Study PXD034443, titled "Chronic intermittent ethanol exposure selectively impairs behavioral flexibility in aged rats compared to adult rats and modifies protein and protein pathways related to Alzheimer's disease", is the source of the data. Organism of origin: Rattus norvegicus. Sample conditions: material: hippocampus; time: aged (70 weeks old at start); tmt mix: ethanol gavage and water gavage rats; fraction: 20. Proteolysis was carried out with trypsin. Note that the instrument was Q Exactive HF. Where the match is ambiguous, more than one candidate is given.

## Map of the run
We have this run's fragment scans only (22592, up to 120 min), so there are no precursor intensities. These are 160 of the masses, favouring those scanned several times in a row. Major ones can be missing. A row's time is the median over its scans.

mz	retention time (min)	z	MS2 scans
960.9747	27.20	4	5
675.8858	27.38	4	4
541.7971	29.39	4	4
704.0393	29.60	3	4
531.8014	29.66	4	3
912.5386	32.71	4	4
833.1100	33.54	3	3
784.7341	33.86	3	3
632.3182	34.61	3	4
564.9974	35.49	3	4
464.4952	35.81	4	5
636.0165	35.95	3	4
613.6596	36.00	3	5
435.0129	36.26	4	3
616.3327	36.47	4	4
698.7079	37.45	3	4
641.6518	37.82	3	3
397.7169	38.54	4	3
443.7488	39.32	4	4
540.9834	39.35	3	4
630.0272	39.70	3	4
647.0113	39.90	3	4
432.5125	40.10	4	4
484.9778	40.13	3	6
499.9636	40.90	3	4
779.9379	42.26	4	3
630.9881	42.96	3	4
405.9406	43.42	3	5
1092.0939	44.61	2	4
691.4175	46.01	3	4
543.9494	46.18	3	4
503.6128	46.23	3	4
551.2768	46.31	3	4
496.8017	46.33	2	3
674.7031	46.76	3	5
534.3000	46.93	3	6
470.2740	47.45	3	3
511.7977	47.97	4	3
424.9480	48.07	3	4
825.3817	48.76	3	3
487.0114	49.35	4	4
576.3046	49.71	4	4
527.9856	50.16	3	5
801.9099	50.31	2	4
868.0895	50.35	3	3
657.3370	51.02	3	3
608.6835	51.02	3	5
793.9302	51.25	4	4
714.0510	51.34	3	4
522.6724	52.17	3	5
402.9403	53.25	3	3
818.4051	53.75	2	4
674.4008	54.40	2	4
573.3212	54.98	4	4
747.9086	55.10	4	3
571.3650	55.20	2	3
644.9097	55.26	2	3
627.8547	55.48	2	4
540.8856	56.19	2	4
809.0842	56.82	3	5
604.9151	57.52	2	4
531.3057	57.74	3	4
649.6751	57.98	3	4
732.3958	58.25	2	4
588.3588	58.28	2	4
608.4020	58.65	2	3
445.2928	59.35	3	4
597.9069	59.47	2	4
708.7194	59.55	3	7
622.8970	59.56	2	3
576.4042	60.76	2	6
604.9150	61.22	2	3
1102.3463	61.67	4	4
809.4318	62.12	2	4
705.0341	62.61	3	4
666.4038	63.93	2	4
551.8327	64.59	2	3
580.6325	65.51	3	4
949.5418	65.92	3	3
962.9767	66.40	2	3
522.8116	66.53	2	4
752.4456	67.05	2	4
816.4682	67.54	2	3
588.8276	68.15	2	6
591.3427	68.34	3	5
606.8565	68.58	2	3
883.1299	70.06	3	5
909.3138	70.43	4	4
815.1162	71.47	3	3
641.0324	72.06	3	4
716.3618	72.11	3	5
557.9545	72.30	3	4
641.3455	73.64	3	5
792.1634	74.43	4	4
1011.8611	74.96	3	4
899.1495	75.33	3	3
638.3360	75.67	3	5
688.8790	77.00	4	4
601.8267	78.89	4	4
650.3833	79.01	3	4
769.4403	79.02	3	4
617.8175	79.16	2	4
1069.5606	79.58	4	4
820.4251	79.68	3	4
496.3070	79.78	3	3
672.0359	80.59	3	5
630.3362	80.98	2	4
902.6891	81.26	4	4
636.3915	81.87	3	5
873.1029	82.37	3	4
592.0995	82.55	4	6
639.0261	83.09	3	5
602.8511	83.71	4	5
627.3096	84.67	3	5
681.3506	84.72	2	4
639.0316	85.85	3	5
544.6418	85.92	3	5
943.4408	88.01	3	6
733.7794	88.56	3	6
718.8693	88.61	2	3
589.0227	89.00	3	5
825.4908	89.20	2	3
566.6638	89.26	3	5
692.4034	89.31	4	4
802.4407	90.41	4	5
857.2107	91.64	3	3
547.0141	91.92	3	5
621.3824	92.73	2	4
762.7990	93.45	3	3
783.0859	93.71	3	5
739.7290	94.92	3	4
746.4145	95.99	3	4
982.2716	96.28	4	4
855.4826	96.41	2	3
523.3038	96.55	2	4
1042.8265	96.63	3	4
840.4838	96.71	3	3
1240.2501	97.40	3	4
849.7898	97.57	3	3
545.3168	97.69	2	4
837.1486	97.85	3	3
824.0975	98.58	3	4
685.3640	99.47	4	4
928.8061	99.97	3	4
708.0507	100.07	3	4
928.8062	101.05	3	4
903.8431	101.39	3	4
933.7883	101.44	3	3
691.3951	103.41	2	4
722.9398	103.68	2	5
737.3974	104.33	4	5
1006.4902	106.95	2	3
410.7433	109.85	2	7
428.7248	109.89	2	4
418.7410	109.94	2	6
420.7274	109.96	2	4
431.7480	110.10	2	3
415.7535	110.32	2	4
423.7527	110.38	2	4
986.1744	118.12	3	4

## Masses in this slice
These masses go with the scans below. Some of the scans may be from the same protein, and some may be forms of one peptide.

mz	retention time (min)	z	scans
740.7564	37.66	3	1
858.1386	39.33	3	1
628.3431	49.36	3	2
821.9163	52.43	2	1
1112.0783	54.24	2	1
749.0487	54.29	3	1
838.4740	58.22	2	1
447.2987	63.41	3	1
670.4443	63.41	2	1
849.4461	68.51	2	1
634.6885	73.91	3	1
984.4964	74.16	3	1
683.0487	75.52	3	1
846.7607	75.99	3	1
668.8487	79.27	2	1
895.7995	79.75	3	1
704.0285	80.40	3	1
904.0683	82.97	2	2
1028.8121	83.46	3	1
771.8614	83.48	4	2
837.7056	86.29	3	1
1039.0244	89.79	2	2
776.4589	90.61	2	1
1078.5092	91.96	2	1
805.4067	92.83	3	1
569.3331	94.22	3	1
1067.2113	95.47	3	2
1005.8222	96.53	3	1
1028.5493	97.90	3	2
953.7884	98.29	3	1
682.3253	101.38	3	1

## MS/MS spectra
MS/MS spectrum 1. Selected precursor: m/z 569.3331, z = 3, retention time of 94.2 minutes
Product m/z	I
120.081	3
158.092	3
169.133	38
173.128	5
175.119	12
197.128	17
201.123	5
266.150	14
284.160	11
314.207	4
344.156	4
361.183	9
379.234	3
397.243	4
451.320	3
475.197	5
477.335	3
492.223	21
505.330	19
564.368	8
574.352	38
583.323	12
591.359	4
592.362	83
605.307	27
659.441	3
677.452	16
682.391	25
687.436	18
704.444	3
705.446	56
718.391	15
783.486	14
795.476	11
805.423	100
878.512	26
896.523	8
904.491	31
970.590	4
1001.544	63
Best hit: [+304.2071]-SLSIPVSLLMGER
Probability correct: 99%
Source protein: Lysosomal alpha-glucosidase (Gaa, Q6P7A9)
Peak annotations:
  805.423 y7
  592.362 b3
  1001.544 y9
  705.446 b4
  574.352 b3-H2O
  169.133 int. PV-CO
  904.491 y8
  605.307 y5
  492.223 y4
  505.330 b2
  687.436 b4-H2O
  197.128 int. PV
  677.452 a4
  718.391 y6
  266.150 int. PVS-H2O
  175.119 y1
  284.160 int. PVS
  361.183 y3
  564.368 a3
  475.197 y4-NH3
  173.128 int. LS-CO
  201.123 int. LS
  970.590 b7-H2O
  397.243 int. SIPV
  314.207 int. LSI
  344.156 y3-NH3
  158.092 y1-NH3
  477.335 a2

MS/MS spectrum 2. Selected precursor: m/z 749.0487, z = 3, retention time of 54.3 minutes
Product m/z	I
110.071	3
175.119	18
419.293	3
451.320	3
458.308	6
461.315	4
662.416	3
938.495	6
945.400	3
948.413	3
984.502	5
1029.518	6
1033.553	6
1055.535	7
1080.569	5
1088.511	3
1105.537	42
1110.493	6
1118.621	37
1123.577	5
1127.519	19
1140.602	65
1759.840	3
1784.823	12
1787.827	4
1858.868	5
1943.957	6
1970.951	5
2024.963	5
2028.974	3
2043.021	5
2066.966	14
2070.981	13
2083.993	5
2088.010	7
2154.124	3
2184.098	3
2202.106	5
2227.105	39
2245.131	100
Best hit: [+304.2071]-RPSANC[+57.0215]DPYAVTEAIVR with a sodium ion in place of a proton (+21.982 Da) (unlocalised)
Probability correct: 40%
Close rivals: none of these [60%]
Source protein: Glutamine synthetase (Glul, P09606), if the peptide is right
Peak annotations:
  2245.131 precursor
  1118.621 y10
  1127.519 b7
  175.119 y1
  1784.823 y16
  458.308 y4
  1110.493 b7-NH3
  1858.868 b14
  461.315 b1
  1787.827 b13
  1759.840 a13

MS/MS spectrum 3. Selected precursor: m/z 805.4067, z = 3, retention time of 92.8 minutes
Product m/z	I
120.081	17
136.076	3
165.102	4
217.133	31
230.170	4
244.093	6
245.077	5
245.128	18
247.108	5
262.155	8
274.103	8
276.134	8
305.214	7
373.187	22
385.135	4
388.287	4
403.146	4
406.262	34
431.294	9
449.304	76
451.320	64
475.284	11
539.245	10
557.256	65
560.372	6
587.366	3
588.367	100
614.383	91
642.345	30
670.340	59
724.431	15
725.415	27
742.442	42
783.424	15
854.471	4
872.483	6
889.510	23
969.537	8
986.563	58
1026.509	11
Best hit: [+304.2071]-TC[+47.9847]LLNETGDEPFQYK[+304.2071]
Probability correct: 90%
Source protein: Glutamine synthetase (Glul, P09606)
Peak annotations:
  614.383 y2
  557.256 b2
  451.320 y1
  670.340 b3
  986.563 y5
  742.442 y3
  406.262 b1
  217.133 int. PF-CO
  642.345 a3
  725.415 y3-NH3
  889.510 y4
  373.187 int. PFQ
  245.128 int. PF
  120.081 Imm-F
  783.424 b4
  724.431 y3-H2O
  1026.509 b6
  539.245 b2-H2O
  274.103 int. TGD
  969.537 y5-NH3
  276.134 int. FQ
  305.214 intact tag
  244.093 int. NE
  872.483 y4-NH3
  245.077 int. DE
  403.146 int. ETGD
  136.076 Imm-Y

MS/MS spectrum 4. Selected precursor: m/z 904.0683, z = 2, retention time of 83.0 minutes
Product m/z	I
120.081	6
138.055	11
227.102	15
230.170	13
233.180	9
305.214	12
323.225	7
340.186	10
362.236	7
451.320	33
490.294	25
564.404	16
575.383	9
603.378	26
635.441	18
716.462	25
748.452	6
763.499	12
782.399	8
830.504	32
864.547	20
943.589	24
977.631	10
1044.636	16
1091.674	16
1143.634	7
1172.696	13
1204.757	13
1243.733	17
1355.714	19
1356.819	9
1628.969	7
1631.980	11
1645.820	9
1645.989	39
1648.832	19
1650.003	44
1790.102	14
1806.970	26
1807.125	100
Best hit: [+304.2071]-GQILNLTQALK[+304.2071]
Probability correct: 99%
Source protein: Phosphatidylinositol 4-kinase type 2-alpha (Pi4k2a, Q99M64)
Peak annotations:
  1807.125 precursor
  451.320 y1
  830.504 b5
  603.378 b3
  490.294 b2
  716.462 b4
  943.589 b6
  864.547 y5
  635.441 y3
  1243.733 b9
  564.404 y2
  1044.636 b7
  1091.674 y7
  1172.696 b8
  1204.757 y8
  763.499 y4
  305.214 intact tag
  977.631 y6
  575.383 a3
  1356.819 b10
  362.236 b1

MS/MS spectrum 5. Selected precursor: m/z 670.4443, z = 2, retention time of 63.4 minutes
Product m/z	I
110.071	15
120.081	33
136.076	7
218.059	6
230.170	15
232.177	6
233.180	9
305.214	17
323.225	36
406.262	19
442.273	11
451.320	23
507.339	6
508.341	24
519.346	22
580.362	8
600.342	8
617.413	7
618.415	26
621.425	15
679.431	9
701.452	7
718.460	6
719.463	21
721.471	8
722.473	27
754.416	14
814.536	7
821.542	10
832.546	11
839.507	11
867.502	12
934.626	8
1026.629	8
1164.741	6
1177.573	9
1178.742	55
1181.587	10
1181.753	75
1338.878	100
Best hit: [+304.2071]-TLVTLGK[+304.2071]
Probability correct: 99%
Source protein: Protein-serine/threonine kinase (Pdk3, A6IPZ9)
Peak annotations:
  722.473 y4
  618.415 b3
  508.341 y2
  451.320 y1
  519.346 b2
  719.463 b4
  406.262 b1
  305.214 intact tag
  621.425 y3
  832.546 b5
  821.542 y5
  934.626 y6
  814.536 b5-H2O
  701.452 b4-H2O

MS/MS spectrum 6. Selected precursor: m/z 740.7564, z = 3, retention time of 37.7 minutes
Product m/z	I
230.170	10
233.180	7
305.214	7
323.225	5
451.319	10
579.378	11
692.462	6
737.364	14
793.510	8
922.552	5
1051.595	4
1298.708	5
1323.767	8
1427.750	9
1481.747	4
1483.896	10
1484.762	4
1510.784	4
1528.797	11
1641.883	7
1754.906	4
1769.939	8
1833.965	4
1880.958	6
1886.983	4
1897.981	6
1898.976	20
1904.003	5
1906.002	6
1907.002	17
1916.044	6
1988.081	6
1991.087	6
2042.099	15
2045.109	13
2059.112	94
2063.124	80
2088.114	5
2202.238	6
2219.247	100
Best hit: [+304.2071]-STEDK[+304.2071]EETIQK[+304.2071]
Probability correct: 99%
Source protein: RNA polymerase III subunit GL (Polr3gl, A0ABK0LKL7)
Peak annotations:
  737.364 b4
  579.378 y2
  1528.797 b8
  451.319 y1
  1483.896 y7
  1427.750 b7
  1769.939 b10
  793.510 y4
  1641.883 b9
  305.214 intact tag
  692.462 y3
  1298.708 b6
  922.552 y5
  1051.595 y6
  1510.784 b8-H2O

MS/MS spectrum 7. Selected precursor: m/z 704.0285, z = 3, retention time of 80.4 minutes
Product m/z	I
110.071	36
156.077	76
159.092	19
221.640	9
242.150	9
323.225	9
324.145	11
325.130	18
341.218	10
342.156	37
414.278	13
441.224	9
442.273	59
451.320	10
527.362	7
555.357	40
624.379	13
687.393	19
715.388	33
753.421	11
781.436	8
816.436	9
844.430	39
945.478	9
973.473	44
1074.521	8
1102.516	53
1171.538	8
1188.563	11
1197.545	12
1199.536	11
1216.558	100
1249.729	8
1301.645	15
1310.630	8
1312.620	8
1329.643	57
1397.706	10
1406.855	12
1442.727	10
Best hit: [+304.2071]-HLC[+57.0215]EEENLLQVVWH
Probability correct: 99%
Source protein: Exocyst complex component 1 (Exoc1, A0A8I5ZLJ5)
Peak annotations:
  1216.558 b7
  156.077 y1
  442.273 b1
  1329.643 b8
  1102.516 b6
  973.473 b5
  555.357 b2
  844.430 b4
  342.156 y2
  110.071 Imm-H
  715.388 b3
  159.092 Imm-W
  687.393 a3
  1301.645 a8
  414.278 a1
  1188.563 a7
  324.145 y2-H2O
  1199.536 b7-NH3
  341.218 int. NLL
  1442.727 b9
  441.224 y3
  945.478 a5
  816.436 a4
  221.640 b1^2
  242.150 int. LQ
  781.436 y6
  1074.521 a6
  1312.620 b8-NH3
  527.362 a2

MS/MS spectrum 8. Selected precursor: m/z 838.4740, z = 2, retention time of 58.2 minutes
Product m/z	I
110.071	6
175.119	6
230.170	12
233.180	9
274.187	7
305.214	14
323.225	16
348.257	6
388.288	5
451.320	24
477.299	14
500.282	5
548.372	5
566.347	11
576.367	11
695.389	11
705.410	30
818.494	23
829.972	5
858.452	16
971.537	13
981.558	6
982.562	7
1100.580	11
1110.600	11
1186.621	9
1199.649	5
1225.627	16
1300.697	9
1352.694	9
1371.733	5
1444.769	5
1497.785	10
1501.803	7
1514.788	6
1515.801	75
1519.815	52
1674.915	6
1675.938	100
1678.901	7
Best hit: [+304.2071]-ATVELYEDK[+304.2071]
Probability correct: 99%
Source protein: Protein-serine/threonine kinase (Pdk3, A6IPZ9)
Peak annotations:
  1675.938 precursor
  705.410 b4
  451.320 y1
  818.494 b5
  1225.627 b8
  858.452 y4
  305.214 intact tag
  477.299 b2
  971.537 y5
  695.389 y3
  576.367 b3
  1100.580 y6
  566.347 y2
  1110.600 b7
  1300.697 y8
  981.558 b6
  348.257 a1
  548.372 a3
  1199.649 y7

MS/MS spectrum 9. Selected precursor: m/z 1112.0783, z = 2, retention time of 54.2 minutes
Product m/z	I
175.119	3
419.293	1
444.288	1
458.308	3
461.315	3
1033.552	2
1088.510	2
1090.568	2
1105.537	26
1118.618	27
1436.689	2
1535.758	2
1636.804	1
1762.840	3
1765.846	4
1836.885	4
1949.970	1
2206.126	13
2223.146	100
Best hit: [+304.2071]-RPSANC[+57.0215]DPYAVTEAIVR
Probability correct: 99%
Source protein: Glutamine synthetase (Glul, P09606)
Peak annotations:
  2223.146 precursor
  1118.618 y10
  1105.537 b7
  1836.885 b14
  1765.846 b13
  175.119 y1
  1762.840 y16
  461.315 b1
  458.308 y4
  1436.689 b10
  1535.758 b11
  1088.510 b7-NH3
  1949.970 b15
  1636.804 b12

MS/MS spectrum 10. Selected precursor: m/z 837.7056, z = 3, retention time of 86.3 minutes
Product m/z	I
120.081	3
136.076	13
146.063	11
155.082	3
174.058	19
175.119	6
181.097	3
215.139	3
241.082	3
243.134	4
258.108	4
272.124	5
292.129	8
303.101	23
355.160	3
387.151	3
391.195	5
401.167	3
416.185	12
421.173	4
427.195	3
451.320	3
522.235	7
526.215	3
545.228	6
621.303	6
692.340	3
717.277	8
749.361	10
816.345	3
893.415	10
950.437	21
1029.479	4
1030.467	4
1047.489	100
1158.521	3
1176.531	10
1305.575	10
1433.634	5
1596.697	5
Best hit: [+42.0106]-MELEDGVVYQEEPGGSGAVMSER
Probability correct: 99%
Source protein: C-Jun-amino-terminal kinase-interacting protein 4 (Spag9, A0A0G2K6E8)
Peak annotations:
  1047.489 y11
  303.101 b2
  950.437 y10
  174.058 b1
  136.076 Imm-Y
  416.185 b3
  146.063 a1
  749.361 y7
  1176.531 y12
  893.415 y9
  1305.575 y13
  717.277 b6
  292.129 int. YQ
  522.235 y4
  545.228 b4
  175.119 y1
  621.303 y5
  1596.697 y15
  391.195 y3
  272.124 int. DGV
  1433.634 y14
  243.134 int. EL
  1029.479 y11-H2O
  421.173 int. YQE
  1030.467 y11-NH3
  258.108 int. QE
  692.340 y6
  816.345 b7
  215.139 int. EL-CO
  155.082 int. PG
  1158.521 y12-H2O
  387.151 int. QEE
  427.195 int. PGGSGA
  401.167 int. EDGV

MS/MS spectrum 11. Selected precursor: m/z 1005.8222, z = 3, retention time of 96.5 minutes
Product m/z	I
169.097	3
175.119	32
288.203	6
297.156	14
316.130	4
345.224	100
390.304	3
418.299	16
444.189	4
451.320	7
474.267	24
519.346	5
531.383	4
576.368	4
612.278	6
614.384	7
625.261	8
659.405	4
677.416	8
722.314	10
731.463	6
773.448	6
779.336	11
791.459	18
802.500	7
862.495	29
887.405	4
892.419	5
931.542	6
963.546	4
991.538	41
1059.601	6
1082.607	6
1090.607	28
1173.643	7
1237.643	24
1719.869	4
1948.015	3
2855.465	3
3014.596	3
Best hit: [+304.2071]-ITGTNAEVM[+15.9949]PAQWEFQIGPC[+47.9847]EGIR
Probability correct: 90%
Source protein: Glutamine synthetase (Glul, P09606)
Peak annotations:
  345.224 y3
  991.538 b7
  175.119 y1
  862.495 b6
  1090.607 b8
  1237.643 b9
  474.267 y4
  791.459 b5
  418.299 b1
  297.156 int. PAQ
  779.336 y7
  722.314 y6
  677.416 b4
  625.261 y5
  1173.643 b9-CH4SO
  773.448 b5-H2O
  288.203 y2
  612.278 int. PAQWE
  519.346 b2
  892.419 y8
  316.130 int. WE
  963.546 a7
  1719.869 b13
  659.405 b4-H2O
  576.368 b3
  444.189 int. QWE
  169.097 int. PA
  390.304 a1

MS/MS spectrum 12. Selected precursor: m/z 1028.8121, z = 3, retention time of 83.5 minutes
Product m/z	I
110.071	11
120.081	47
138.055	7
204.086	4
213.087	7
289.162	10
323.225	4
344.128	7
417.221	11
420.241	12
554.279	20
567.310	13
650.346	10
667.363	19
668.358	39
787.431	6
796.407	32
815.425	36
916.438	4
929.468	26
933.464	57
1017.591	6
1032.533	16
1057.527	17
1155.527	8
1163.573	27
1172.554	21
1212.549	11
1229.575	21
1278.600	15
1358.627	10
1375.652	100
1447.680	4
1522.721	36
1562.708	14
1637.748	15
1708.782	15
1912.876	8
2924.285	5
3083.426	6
Best hit: [+304.2071]-DFTFNQDGFADFPDMVHELHQGGR
Probability correct: 99%
Source protein: Lysosomal alpha-glucosidase (Gaa, Q6P7A9)
Peak annotations:
  1375.652 y12
  933.464 y8
  120.081 Imm-F
  668.358 b3
  1522.721 y13
  815.425 b4
  796.407 y7
  1163.573 y10
  929.468 b5
  1172.554 b7
  1229.575 b8
  554.279 y5
  667.363 y6
  1057.527 b6
  1032.533 y9
  1708.782 y15
  1278.600 y11
  1637.748 y14
  1562.708 b11
  567.310 b2
  420.241 b1
  417.221 y4
  110.071 Imm-H
  1212.549 b8-NH3
  1358.627 b9-H2O
  650.346 b3-H2O
  289.162 y3
  1155.527 b7-NH3
  1912.876 y17
  213.087 int. PD
  344.128 int. PDM
  787.431 a4
  1447.680 b10
  916.438 y8-NH3

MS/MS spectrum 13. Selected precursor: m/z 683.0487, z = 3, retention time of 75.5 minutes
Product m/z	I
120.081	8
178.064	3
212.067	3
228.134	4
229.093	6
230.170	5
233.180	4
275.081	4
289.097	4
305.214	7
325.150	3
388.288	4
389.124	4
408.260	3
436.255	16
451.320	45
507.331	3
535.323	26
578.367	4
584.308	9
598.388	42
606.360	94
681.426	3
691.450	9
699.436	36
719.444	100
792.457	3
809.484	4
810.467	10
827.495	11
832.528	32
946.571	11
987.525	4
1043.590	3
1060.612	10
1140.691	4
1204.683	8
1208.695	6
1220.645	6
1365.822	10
Best hit: [+304.2071]-MVAIINNC[+57.0215]QTFK[+304.2071]
Probability correct: 99%
Source protein: Exocyst complex component 3 (Exoc3, Q62825)
Peak annotations:
  719.444 b4
  606.360 b3
  451.320 y1
  598.388 y2
  699.436 y3
  832.528 b5
  535.323 b2
  436.255 b1
  827.495 y4
  946.571 b6
  810.467 y4-NH3
  1060.612 b7
  691.450 a4
  120.081 Imm-F
  305.214 intact tag
  1220.645 b8
  229.093 int. NN
  987.525 y5
  809.484 y4-H2O
  289.097 int. C[+57.0215]Q
  228.134 int. IN
  578.367 a3
  275.081 int. NC[+57.0215]
  389.124 int. NNC[+57.0215]
  507.331 a2
  408.260 a1
  681.426 y3-H2O
  1043.590 b7-NH3

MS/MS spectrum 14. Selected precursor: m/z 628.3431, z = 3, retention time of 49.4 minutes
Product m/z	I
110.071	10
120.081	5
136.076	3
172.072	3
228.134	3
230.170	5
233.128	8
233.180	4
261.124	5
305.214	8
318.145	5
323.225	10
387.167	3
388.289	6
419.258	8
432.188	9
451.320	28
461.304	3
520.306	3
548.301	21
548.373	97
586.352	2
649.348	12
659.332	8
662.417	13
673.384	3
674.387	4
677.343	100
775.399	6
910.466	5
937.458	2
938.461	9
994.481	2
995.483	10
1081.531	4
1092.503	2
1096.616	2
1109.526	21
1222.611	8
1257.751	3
Best hit: [+304.2071]-NEEPYGNLNPK[+304.2071]
Probability correct: 99%
Source protein: Phosphatidylinositol 4-kinase type 2-alpha (Pi4k2a, Q99M64)
Peak annotations:
  677.343 b3
  548.373 y2
  451.320 y1
  548.301 b2
  662.417 y3
  649.348 a3
  432.188 int. PYGN
  305.214 intact tag
  419.258 b1
  659.332 b3-H2O
  233.128 int. PY-CO
  318.145 int. PYG
  261.124 int. PY
  520.306 a2
  136.076 Imm-Y
  172.072 int. GN
  228.134 int. NL
  937.458 b5
  994.481 b6

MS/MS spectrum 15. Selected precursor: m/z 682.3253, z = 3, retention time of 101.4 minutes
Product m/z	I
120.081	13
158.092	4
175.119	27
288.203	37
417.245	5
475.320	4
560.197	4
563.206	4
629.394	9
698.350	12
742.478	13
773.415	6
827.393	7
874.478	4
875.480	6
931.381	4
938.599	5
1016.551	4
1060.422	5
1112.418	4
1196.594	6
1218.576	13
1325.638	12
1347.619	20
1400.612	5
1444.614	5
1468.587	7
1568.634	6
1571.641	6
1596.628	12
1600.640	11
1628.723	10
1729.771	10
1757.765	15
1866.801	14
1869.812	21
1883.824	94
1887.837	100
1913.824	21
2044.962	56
Best hit: [+304.2071]-FMDEFFEQVEEIR with a sodium ion in place of a proton (+21.982 Da) (unlocalised)
Probability correct: 90%
Source protein: Syntaxin-1B (Stx1b, P61265) (or a close relative)
Peak annotations:
  2044.962 precursor
  288.203 y2
  175.119 y1
  1347.619 y10
  1757.765 b11
  120.081 Imm-F
  1218.576 y9
  698.350 b3
  1729.771 a11
  1628.723 b10
  827.393 b4
  773.415 y6
  417.245 y3
  1400.612 b8
  158.092 y1-NH3

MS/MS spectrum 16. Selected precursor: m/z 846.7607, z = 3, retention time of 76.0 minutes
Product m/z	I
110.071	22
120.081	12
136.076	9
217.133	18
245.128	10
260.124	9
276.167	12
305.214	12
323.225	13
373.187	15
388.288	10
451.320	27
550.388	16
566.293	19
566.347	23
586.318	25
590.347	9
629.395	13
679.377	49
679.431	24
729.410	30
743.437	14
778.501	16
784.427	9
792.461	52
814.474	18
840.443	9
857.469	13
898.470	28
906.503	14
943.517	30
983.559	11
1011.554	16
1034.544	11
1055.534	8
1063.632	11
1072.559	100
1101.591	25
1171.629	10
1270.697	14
Best hit: [+304.2071]-TC[+57.0215]LLNETGDEPFQYK[+304.2071]N[+0.9840]
Probability correct: 99%
Source protein: Glutamine synthetase (Glul, P09606)
Peak annotations:
  792.461 b4
  679.377 b3
  729.410 y3
  1101.591 y6
  566.347 y2
  566.293 b2
  373.187 int. PFQ
  906.503 b5
  857.469 y4
  120.081 Imm-F
  305.214 intact tag
  840.443 y4-NH3
  136.076 Imm-Y

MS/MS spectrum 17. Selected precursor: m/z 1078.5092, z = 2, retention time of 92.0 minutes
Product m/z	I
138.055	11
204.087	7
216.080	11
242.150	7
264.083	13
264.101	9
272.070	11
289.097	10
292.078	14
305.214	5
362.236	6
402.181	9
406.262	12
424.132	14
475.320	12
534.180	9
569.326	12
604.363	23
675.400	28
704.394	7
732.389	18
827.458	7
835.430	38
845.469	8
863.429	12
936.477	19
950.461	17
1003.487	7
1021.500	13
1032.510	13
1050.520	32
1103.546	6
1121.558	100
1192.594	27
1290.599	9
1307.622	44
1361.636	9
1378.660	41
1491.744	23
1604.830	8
Best hit: [+304.2071]-GIEAC[+57.0215]TNAADALLQC[+57.0215]MN
Probability correct: 99%
Source protein: Exocyst complex component 1 (Exoc1, A0A8I5ZLJ5)
Peak annotations:
  1121.558 b8
  1307.622 b10
  1378.660 b11
  835.430 b5
  1050.520 b7
  675.400 b4
  1192.594 b9
  1491.744 b12
  604.363 b3
  936.477 b6
  424.132 y3
  292.078 int. C[+57.0215]M
  1032.510 b7-H2O
  264.083 int. C[+57.0215]M-CO
  475.320 b2
  289.097 int. QC[+57.0215]
  534.180 y4-H2O
  1290.599 b10-NH3
  402.181 int. LQC[+57.0215]
  1361.636 b11-NH3
  264.101 y2
  1604.830 b13
  242.150 int. LQ
  362.236 b1
  1103.546 b8-H2O
  305.214 intact tag

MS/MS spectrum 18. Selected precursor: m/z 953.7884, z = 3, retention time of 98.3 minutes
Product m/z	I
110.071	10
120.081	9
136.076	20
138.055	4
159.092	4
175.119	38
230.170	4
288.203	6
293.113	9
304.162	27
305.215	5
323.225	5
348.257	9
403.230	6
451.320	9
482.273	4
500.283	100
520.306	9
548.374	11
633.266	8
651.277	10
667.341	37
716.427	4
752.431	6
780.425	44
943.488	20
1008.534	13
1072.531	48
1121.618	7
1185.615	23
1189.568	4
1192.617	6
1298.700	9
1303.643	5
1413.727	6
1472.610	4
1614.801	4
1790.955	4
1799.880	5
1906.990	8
Best hit: [+304.2071]-SQM[+15.9949]IYEIIDNSQGFYVC[+47.9847]PVER
Probability correct: 90%
Source protein: Phosphoserine aminotransferase (Psat1, A0A0G2KAC0)
Peak annotations:
  500.283 y4
  1072.531 b6
  780.425 b4
  175.119 y1
  667.341 b3
  304.162 y2
  1185.615 b7
  943.488 b5
  136.076 Imm-Y
  1008.534 b6-CH4SO
  651.277 y5
  1298.700 b8
  120.081 Imm-F
  293.113 int. YE
  520.306 b2
  633.266 y5-H2O
  1121.618 b7-CH4SO
  752.431 a4
  403.230 y3
  1413.727 b9
  305.215 intact tag
  1799.880 b13
  1614.801 b11
  716.427 b4-CH4SO
  482.273 y4-H2O

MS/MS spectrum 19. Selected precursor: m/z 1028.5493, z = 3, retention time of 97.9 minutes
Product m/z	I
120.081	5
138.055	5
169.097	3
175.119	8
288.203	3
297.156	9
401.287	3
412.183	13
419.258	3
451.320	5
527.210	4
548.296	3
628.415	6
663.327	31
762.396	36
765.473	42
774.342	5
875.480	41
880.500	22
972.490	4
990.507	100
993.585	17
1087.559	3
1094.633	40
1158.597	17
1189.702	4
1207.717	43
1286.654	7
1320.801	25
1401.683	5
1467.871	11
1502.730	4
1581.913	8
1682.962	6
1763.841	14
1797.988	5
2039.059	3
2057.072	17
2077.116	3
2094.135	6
Best hit: [+304.2071]-NEDVIDPAQDTNFLLTIDHNLIIR
Probability correct: 99%
Source protein: Netrin receptor UNC5B (Unc5b, O08722)
Peak annotations:
  990.507 b6
  1207.717 y10
  765.473 y6
  875.480 b5
  1094.633 y9
  762.396 b4
  663.327 b3
  1320.801 y11
  880.500 y7
  993.585 y8
  1158.597 b8
  1763.841 b13
  412.183 int. DPAQ
  1467.871 y12
  297.156 int. PAQ
  1581.913 y13
  175.119 y1
  1286.654 b9
  2094.135 y18
  628.415 y5
  1682.962 y14
  1797.988 y15
  120.081 Imm-F
  1401.683 b10
  1189.702 y10-H2O
  972.490 b6-H2O
  1502.730 b11
  169.097 int. PA
  2077.116 y18-NH3
  288.203 y2
  401.287 y3
  548.296 b2
  419.258 b1
  1087.559 b7

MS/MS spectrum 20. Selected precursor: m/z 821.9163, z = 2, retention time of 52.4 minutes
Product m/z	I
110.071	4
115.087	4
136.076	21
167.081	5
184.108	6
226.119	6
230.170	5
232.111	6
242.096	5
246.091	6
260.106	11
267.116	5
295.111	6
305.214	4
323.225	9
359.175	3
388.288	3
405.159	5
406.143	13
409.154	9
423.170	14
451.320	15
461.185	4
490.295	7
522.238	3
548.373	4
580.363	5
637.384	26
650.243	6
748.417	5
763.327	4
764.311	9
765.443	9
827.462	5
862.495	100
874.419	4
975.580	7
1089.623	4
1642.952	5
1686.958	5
Best hit: QMYMNLPQGEK[+304.2071]
Probability correct: 99%
Source protein: Glutamine synthetase (Glul, P09606)
Peak annotations:
  862.495 y5
  637.384 y3
  136.076 Imm-Y
  451.320 y1
  423.170 b3
  406.143 b3-NH3
  260.106 b2
  764.311 b6-NH3
  409.154 int. YMN
  765.443 y4
  975.580 y6
  650.243 b5-H2O
  226.119 int. PQ
  232.111 a2
  246.091 int. MN
  295.111 int. MY
  748.417 y4-NH3
  267.116 int. MY-CO
  405.159 b3-H2O
  242.096 b2-H2O
  580.363 y2
  763.327 b6-H2O
  305.214 intact tag
  1089.623 y7
  359.175 int. MNL
  522.238 int. YMNL

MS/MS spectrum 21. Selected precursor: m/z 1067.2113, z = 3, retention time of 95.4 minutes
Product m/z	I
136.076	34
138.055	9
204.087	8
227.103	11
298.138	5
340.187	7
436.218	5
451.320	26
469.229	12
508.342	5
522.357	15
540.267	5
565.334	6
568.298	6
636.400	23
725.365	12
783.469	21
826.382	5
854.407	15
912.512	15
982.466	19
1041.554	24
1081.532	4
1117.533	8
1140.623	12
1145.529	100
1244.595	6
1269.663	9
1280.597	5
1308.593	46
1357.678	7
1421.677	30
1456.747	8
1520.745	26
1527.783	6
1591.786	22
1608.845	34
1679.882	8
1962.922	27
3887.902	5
Best hit: [+304.2071]-M[+15.9949]LC[+57.0215]EQYYLVAPELEVEEFNAK[+304.2071]
Probability correct: 99%
Source protein: Protein-serine/threonine kinase (Pdk3, A6IPZ9)
Peak annotations:
  1145.529 b6
  1308.593 b7
  136.076 Imm-Y
  1608.845 y11
  1421.677 b8
  451.320 y1
  1520.745 b9
  1041.554 y6
  636.400 y3
  1591.786 b10
  783.469 y4
  982.466 b5
  522.357 y2
  854.407 b4
  912.512 y5
  469.229 int. PELE
  1140.623 y7
  725.365 b3
  227.103 int. PE
  1269.663 y8
  1679.882 y12
  1456.747 b9-CH4SO
  1117.533 a6
  340.187 int. PEL
  1357.678 b8-CH4SO
  568.298 int. PELEV
  1244.595 b7-CH4SO
  565.334 b2
  1527.783 b10-CH4SO
  298.138 int. APE
  1280.597 a7
  1081.532 b6-CH4SO

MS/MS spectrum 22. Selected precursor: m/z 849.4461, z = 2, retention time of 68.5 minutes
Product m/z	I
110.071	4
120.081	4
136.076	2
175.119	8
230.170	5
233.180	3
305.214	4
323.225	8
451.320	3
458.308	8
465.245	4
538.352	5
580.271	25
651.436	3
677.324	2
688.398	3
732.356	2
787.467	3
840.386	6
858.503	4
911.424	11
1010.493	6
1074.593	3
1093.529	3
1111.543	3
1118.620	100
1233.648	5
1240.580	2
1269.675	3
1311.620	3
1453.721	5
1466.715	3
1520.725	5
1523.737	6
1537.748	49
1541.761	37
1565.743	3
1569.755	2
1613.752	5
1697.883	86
Compared with scan 9, the neutral mass is about 525.26 Da lighter. Recurring here: scan 9's y1, y4 and y10. Shifted by that mass: scan 9's b7 to 580.271 (b2 here), b10 to 911.424 (b5 here), b11 to 1010.493 (b6 here), b12 to 1111.543 (b7 here), b13 to 1240.580 (b8 here).
Best hit: [+304.2071]-C[+57.0215]DPYAVTEAIVR
Probability correct: 99%
Source protein: Glutamine synthetase (Glul, P09606)
Peak annotations:
  1118.620 y10
  1697.883 precursor
  580.271 b2
  911.424 b5
  175.119 y1
  458.308 y4
  1010.493 b6
  840.386 b4
  1233.648 y11
  465.245 b1
  305.214 intact tag
  858.503 y8
  1311.620 b9
  1111.543 b7
  688.398 y6
  1093.529 b7-H2O
  787.467 y7
  136.076 Imm-Y
  1240.580 b8
  677.324 b3

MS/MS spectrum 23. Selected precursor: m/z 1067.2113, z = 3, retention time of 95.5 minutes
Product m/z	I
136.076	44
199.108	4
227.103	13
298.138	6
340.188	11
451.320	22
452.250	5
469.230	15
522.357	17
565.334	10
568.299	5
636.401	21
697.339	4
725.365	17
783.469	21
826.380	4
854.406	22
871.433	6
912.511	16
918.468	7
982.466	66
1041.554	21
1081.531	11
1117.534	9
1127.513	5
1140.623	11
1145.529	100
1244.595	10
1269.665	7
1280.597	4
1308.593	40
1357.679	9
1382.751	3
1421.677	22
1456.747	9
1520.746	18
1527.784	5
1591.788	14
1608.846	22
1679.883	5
The same precursor as scan 21 and at about the same time. The peaks in common include that scan's y3, y4, y5, y6, y7, y8, y11 and y12.
Best hit: [+304.2071]-M[+15.9949]LC[+57.0215]EQYYLVAPELEVEEFNAK[+304.2071]
Probability correct: 99%
Source protein: Protein-serine/threonine kinase (Pdk3, A6IPZ9)
Peak annotations:
  1145.529 b6
  982.466 b5
  136.076 Imm-Y
  1308.593 b7
  451.320 y1
  1421.677 b8
  1608.846 y11
  854.406 b4
  1041.554 y6
  783.469 y4
  636.401 y3
  1520.746 b9
  725.365 b3
  522.357 y2
  912.511 y5
  469.230 int. PELE
  1591.788 b10
  227.103 int. PE
  1140.623 y7
  340.188 int. PEL
  1081.531 b6-CH4SO
  1244.595 b7-CH4SO
  565.334 b2
  1117.534 a6
  1357.679 b8-CH4SO
  1456.747 b9-CH4SO
  1269.665 y8
  918.468 b5-CH4SO
  298.138 int. APE
  1527.784 b10-CH4SO
  568.299 int. PELEV
  452.250 b1
  1679.883 y12
  1127.513 b6-H2O
  1280.597 a7
  697.339 int. PELEVE
  199.108 int. PE-CO
  1382.751 y9

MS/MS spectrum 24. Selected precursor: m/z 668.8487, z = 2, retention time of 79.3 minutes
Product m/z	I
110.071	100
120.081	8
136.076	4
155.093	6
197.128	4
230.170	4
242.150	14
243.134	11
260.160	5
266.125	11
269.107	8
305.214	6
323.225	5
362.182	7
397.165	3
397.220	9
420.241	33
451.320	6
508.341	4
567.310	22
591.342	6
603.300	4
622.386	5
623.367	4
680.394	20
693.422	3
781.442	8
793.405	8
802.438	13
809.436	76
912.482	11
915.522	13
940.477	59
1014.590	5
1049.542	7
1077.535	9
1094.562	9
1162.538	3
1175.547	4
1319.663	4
Best hit: [+304.2071]-N[+0.9840]FLEMHQL
Probability correct: 99%
Source protein: Phosphoserine aminotransferase (Psat1, A0A0G2KAC0)
Peak annotations:
  110.071 Imm-H
  809.436 b4
  940.477 b5
  420.241 b1
  567.310 b2
  680.394 b3
  242.150 y2-H2O
  243.134 y2-NH3
  912.482 a5
  266.125 int. HQ
  397.220 y3
  1077.535 b6
  781.442 a4
  269.107 int. MH
  120.081 Imm-F
  1049.542 a6
  305.214 intact tag
  260.160 y2
  603.300 b7^2
  397.165 int. MHQ

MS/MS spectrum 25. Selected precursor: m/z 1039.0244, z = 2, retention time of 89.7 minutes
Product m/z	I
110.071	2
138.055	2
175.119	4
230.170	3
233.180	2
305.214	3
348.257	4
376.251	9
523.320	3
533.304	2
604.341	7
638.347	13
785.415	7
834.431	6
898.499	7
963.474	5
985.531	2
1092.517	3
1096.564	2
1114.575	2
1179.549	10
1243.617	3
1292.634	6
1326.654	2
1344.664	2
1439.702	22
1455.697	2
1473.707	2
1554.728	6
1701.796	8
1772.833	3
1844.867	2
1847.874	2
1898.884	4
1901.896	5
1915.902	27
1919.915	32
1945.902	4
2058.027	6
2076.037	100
Best hit: [+304.2071]-AFDFLSEETEASLASR
Probability correct: 99%
Source protein: C-Jun-amino-terminal kinase-interacting protein 4 (Spag9, A0A0G2K6E8)
Peak annotations:
  1439.702 y13
  638.347 b3
  1179.549 y11
  376.251 b1
  1701.796 y15
  898.499 b5
  785.415 b4
  604.341 y6
  834.431 y8
  1292.634 y12
  1554.728 y14
  963.474 y9
  175.119 y1
  348.257 a1
  305.214 intact tag
  523.320 b2
  1092.517 y10
  1243.617 b8
  985.531 b6
  1114.575 b7
  1344.664 b9
  1455.697 b10-H2O
  1096.564 b7-H2O
  1326.654 b9-H2O
  533.304 y5
  1473.707 b10

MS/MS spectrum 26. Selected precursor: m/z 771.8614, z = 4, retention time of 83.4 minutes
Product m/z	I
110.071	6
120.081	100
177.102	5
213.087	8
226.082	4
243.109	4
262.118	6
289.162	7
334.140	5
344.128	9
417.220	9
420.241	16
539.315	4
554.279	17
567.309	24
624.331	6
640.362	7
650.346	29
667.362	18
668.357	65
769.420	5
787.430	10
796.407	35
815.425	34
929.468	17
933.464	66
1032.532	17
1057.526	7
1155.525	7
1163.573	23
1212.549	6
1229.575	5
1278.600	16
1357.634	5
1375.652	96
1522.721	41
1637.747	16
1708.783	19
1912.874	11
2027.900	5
Same neutral mass as scan 12, at another charge and at about the same time. The peaks in common include scan 12's y9, y10, y11, y12, y13, y14, y15 and y17.
Best hit: [+304.2071]-DFTFNQDGFADFPDMVHELHQGGR
Probability correct: 99%
Source protein: Lysosomal alpha-glucosidase (Gaa, Q6P7A9)
Peak annotations:
  120.081 Imm-F
  1375.652 y12
  933.464 y8
  668.357 b3
  1522.721 y13
  796.407 y7
  815.425 b4
  650.346 b3-H2O
  567.309 b2
  1163.573 y10
  1708.783 y15
  667.362 y6
  554.279 y5
  929.468 b5
  1032.532 y9
  420.241 b1
  1637.747 y14
  1278.600 y11
  1912.874 y17
  787.430 a4
  417.220 y4
  344.128 int. PDM
  213.087 int. PD
  640.362 a3
  289.162 y3
  1155.525 b7-NH3
  1057.526 b6
  262.118 int. FN
  110.071 Imm-H
  1212.549 b8-NH3
  334.140 int. FAD
  1357.634 y12-H2O
  2027.900 y18
  1229.575 b8
  243.109 int. NQ
  539.315 a2

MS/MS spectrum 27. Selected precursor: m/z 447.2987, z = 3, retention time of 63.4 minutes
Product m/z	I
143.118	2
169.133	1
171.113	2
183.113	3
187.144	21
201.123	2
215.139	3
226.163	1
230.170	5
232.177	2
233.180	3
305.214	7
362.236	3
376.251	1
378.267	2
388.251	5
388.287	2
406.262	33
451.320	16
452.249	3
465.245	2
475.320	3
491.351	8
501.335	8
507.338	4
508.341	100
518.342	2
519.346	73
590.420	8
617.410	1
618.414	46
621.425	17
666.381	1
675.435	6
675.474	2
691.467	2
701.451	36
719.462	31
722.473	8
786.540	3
Same neutral mass as scan 5, at another charge and at about the same time. Shared peaks include scan 5's b1, b2, b3, b4, y1, y2, y3 and y4.
Best hit: [+304.2071]-TLVTLGK[+304.2071]
Probability correct: 99%
Source protein: Protein-serine/threonine kinase (Pdk3, A6IPZ9)
Peak annotations:
  508.341 y2
  519.346 b2
  618.414 b3
  701.451 b4-H2O
  406.262 b1
  719.462 b4
  187.144 int. TL-CO
  621.425 y3
  451.320 y1
  590.420 a3
  501.335 b2-H2O
  722.473 y4
  491.351 a2
  305.214 intact tag
  183.113 int. VT-H2O
  215.139 int. TL
  691.467 a4
  378.267 a1
  143.118 int. LG-CO
  201.123 int. VT
  171.113 int. LG
  226.163 y1^2

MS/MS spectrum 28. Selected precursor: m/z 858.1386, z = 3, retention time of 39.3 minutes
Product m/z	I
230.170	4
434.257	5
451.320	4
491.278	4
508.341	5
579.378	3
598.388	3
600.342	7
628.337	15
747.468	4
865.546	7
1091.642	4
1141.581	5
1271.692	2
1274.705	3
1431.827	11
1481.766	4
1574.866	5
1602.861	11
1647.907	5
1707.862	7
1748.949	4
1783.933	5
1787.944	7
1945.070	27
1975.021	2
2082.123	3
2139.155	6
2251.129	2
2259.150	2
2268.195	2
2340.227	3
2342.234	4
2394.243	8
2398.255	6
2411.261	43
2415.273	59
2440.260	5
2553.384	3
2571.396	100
Best hit: [+304.2071]-EGHPVTSEPSRPEPAVFK[+304.2071]
Probability correct: 99%
Source protein: Thiosulfate sulfurtransferase (Tst, P24329)
Peak annotations:
  1945.070 y15
  628.337 b3
  1431.827 y10
  600.342 a3
  1707.862 b13
  865.546 y5
  2139.155 y17
  1141.581 b8
  434.257 b1
  1647.907 y12
  1748.949 y13
  1091.642 y7
  1481.766 b11
  451.320 y1
  491.278 b2
  598.388 y2
  2082.123 y16
  1975.021 b16

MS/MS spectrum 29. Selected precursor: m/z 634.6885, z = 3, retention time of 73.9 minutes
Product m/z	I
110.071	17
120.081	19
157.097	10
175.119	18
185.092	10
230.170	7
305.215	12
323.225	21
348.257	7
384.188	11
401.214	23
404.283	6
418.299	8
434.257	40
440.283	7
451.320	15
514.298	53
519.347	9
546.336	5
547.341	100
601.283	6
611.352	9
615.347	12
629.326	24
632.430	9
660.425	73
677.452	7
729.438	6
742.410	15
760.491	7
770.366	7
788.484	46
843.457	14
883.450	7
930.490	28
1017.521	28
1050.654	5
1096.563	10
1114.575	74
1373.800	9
Best hit: [+304.2071]-ELLQPSSTLDIPER
Probability correct: 99%
Source protein: Transmembrane protein 132E (Tmem132e, A0A096MJF9)
Peak annotations:
  547.341 b2
  1114.575 y10
  660.425 b3
  514.298 y4
  788.484 b4
  434.257 b1
  930.490 y8
  1017.521 y9
  629.326 y5
  401.214 y3
  175.119 y1
  742.410 y6
  843.457 y7
  305.215 intact tag
  384.188 y3-NH3
  157.097 int. PS-CO
  1096.563 y10-H2O
  185.092 int. PS
  632.430 a3
  519.347 a2
  760.491 a4
  601.283 int. PSSTLD

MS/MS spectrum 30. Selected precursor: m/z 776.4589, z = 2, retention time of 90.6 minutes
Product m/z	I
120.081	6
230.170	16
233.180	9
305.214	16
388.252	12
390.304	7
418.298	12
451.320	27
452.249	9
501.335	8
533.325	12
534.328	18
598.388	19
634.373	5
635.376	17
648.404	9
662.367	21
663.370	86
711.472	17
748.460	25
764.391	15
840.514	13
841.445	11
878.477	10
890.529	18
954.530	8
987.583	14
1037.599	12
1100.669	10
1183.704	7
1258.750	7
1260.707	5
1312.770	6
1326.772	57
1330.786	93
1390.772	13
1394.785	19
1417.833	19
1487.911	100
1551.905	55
Best hit: [+304.2071]-M[+15.9949]LFELFK[+304.2071]
Probability correct: 99%
Source protein: Protein-serine/threonine kinase (Pdk3, A6IPZ9) (or a close relative)
Peak annotations:
  1551.905 precursor
  451.320 y1
  598.388 y2
  890.529 b5-CH4SO
  711.472 y3
  305.214 intact tag
  987.583 y5
  840.514 y4
  1037.599 b6-CH4SO
  841.445 b4
  1100.669 y6
  648.404 b3-CH4SO
  452.249 b1
  954.530 b5
  501.335 b2-CH4SO
  120.081 Imm-F

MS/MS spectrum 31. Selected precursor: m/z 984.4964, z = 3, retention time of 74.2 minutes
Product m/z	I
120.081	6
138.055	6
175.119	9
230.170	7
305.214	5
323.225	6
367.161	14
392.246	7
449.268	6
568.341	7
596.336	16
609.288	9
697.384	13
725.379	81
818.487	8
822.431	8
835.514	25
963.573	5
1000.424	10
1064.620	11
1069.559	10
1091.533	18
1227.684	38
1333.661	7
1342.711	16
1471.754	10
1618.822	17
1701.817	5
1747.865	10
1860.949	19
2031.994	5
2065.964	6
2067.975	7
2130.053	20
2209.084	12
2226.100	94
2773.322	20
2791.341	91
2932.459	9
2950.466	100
Best hit: [+304.2071]-SGFEPPGDIEFEDYTQPMK[+304.2071]R
Probability correct: 99%
Source protein: Formin-binding protein 1 (Fnbp1, Q8R511)
Peak annotations:
  725.379 b4
  1227.684 y7
  835.514 y4
  2130.053 y15
  1860.949 y12
  1091.533 b8
  1618.822 y10
  596.336 b3
  1342.711 y8
  367.161 int. PPGD
  697.384 a4
  2209.084 y16-H2O
  1064.620 y6
  1471.754 y9
  1747.865 y11
  175.119 y1
  609.288 int. PPGDIE
  818.487 y4-NH3
  822.431 b5
  568.341 a3
  392.246 b1
  1333.661 b10
  120.081 Imm-F
  449.268 b2
  305.214 intact tag
  963.573 y5

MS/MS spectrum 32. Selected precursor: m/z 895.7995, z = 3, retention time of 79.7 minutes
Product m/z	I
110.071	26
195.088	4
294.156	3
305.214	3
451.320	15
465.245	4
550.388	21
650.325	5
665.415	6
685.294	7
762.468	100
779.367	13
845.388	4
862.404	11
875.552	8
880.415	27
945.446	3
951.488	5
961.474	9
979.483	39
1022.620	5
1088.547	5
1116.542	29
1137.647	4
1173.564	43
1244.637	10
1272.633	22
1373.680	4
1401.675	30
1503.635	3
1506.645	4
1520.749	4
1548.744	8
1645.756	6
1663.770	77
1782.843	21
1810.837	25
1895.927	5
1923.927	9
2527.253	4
Best hit: [+304.2071]-C[+57.0215]ANETVHGVEFDFIPDVK[+304.2071]
Probability correct: 99%
Source protein: Phosphoserine aminotransferase (Psat1, A0A0G2KAC0)
Peak annotations:
  762.468 y4
  1663.770 b12
  1173.564 b8
  979.483 b6
  1401.675 b10
  1116.542 b7
  880.415 b5
  110.071 Imm-H
  1810.837 b13
  1272.633 b9
  550.388 y2
  1782.843 a13
  451.320 y1
  779.367 b4
  862.404 b5-H2O
  1244.637 a9
  1923.927 b14
  961.474 b6-H2O
  1548.744 b11
  875.552 y5
  665.415 y3
  1645.756 b12-H2O
  951.488 a6
  1088.547 a7
  1022.620 y6
  1895.927 a14
  650.325 b3
  195.088 int. HG
  1137.647 y7
  465.245 b1
  1373.680 a10
  1520.749 a11
  294.156 int. VHG
  305.214 intact tag

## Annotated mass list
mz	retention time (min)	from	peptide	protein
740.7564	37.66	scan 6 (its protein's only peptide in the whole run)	[+304.2071]-STEDK[+304.2071]EETIQK[+304.2071]	Polr3gl (rests on one peptide)
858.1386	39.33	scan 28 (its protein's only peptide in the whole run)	[+304.2071]-EGHPVTSEPSRPEPAVFK[+304.2071]	Tst (rests on one peptide)
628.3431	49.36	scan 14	[+304.2071]-NEEPYGNLNPK[+304.2071]	Pi4k2a
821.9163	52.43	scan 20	QMYMNLPQGEK[+304.2071]	Glul
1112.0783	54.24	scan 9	[+304.2071]-RPSANC[+57.0215]DPYAVTEAIVR	Glul
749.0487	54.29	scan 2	[+304.2071]-RPSANC[+57.0215]DPYAVTEAIVR + a sodium ion in place of a proton (+21.982 Da) (site open) (only a guess)	Glul, if the peptide is right
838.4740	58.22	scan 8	[+304.2071]-ATVELYEDK[+304.2071]	Pdk3
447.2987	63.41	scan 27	[+304.2071]-TLVTLGK[+304.2071]	Pdk3
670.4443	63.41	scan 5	[+304.2071]-TLVTLGK[+304.2071]	Pdk3
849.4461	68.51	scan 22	[+304.2071]-C[+57.0215]DPYAVTEAIVR	Glul
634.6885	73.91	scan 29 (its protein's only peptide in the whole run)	[+304.2071]-ELLQPSSTLDIPER	Tmem132e (rests on one peptide)
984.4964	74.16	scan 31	[+304.2071]-SGFEPPGDIEFEDYTQPMK[+304.2071]R	Fnbp1
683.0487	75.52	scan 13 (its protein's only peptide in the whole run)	[+304.2071]-MVAIINNC[+57.0215]QTFK[+304.2071]	Exoc3 (rests on one peptide)
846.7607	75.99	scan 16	[+304.2071]-TC[+57.0215]LLNETGDEPFQYK[+304.2071]N[+0.9840]	Glul
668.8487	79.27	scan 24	[+304.2071]-N[+0.9840]FLEMHQL	Psat1
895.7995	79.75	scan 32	[+304.2071]-C[+57.0215]ANETVHGVEFDFIPDVK[+304.2071]	Psat1
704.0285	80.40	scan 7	[+304.2071]-HLC[+57.0215]EEENLLQVVWH	Exoc1
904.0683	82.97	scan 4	[+304.2071]-GQILNLTQALK[+304.2071]	Pi4k2a
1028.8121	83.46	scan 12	[+304.2071]-DFTFNQDGFADFPDMVHELHQGGR	Gaa
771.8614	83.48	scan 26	[+304.2071]-DFTFNQDGFADFPDMVHELHQGGR	Gaa
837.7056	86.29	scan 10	[+42.0106]-MELEDGVVYQEEPGGSGAVMSER	Spag9
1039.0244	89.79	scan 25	[+304.2071]-AFDFLSEETEASLASR	Spag9
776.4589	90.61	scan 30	[+304.2071]-M[+15.9949]LFELFK[+304.2071]	Pdk3 (or a close relative)
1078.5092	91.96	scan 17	[+304.2071]-GIEAC[+57.0215]TNAADALLQC[+57.0215]MN	Exoc1
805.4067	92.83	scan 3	[+304.2071]-TC[+47.9847]LLNETGDEPFQYK[+304.2071]	Glul
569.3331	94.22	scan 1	[+304.2071]-SLSIPVSLLMGER	Gaa
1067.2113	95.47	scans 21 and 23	[+304.2071]-M[+15.9949]LC[+57.0215]EQYYLVAPELEVEEFNAK[+304.2071]	Pdk3
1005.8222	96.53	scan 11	[+304.2071]-ITGTNAEVM[+15.9949]PAQWEFQIGPC[+47.9847]EGIR	Glul
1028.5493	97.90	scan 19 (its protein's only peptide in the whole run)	[+304.2071]-NEDVIDPAQDTNFLLTIDHNLIIR	Unc5b (rests on one peptide)
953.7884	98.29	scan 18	[+304.2071]-SQM[+15.9949]IYEIIDNSQGFYVC[+47.9847]PVER	Psat1
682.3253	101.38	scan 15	[+304.2071]-FMDEFFEQVEEIR, carrying a sodium ion in place of a proton (+21.982 Da) at an undetermined site	Stx1b (or a close relative)

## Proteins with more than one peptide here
- Scans 1, 12 and 26: 2 peptides of Lysosomal alpha-glucosidase (Gaa, Q6P7A9). These scans cover residues 413-436 and 935-947 of its 953 residues.
- Scans 3, 9, 11, 16, 20 and 22: 6 peptides of Glutamine synthetase (Glul, P09606). These scans cover residues 15-25, 190-213 and 341-373 of its 373 residues. Scan 2 may belong here too.
- Scans 4 and 14: 2 peptides of Phosphatidylinositol 4-kinase type 2-alpha (Pi4k2a, Q99M64). These scans cover residues 154-164 and 424-434 of its 478 residues.
- Scans 5, 8, 21, 23, 27 and 30: 4 peptides of Protein-serine/threonine kinase (Pdk3, A6IPZ9). These scans cover residues 206-226, 244-250, 255-263 and 272-278 of its 415 residues. 1 of the peptides could also come from a close relative.
- Scans 7 and 17: 2 peptides of Exocyst complex component 1 (Exoc1, A0A8I5ZLJ5). These scans cover residues 307-323 and 860-873 of its 919 residues.
- Scans 10 and 25: 2 peptides of C-Jun-amino-terminal kinase-interacting protein 4 (Spag9, A0A0G2K6E8). These scans cover residues 1-23 and 610-625 of its 1352 residues.
- Scans 18, 24 and 32: 3 peptides of Phosphoserine aminotransferase (Psat1, A0A0G2KAC0). These scans cover residues 152-169, 275-295 and 363-370 of its 370 residues.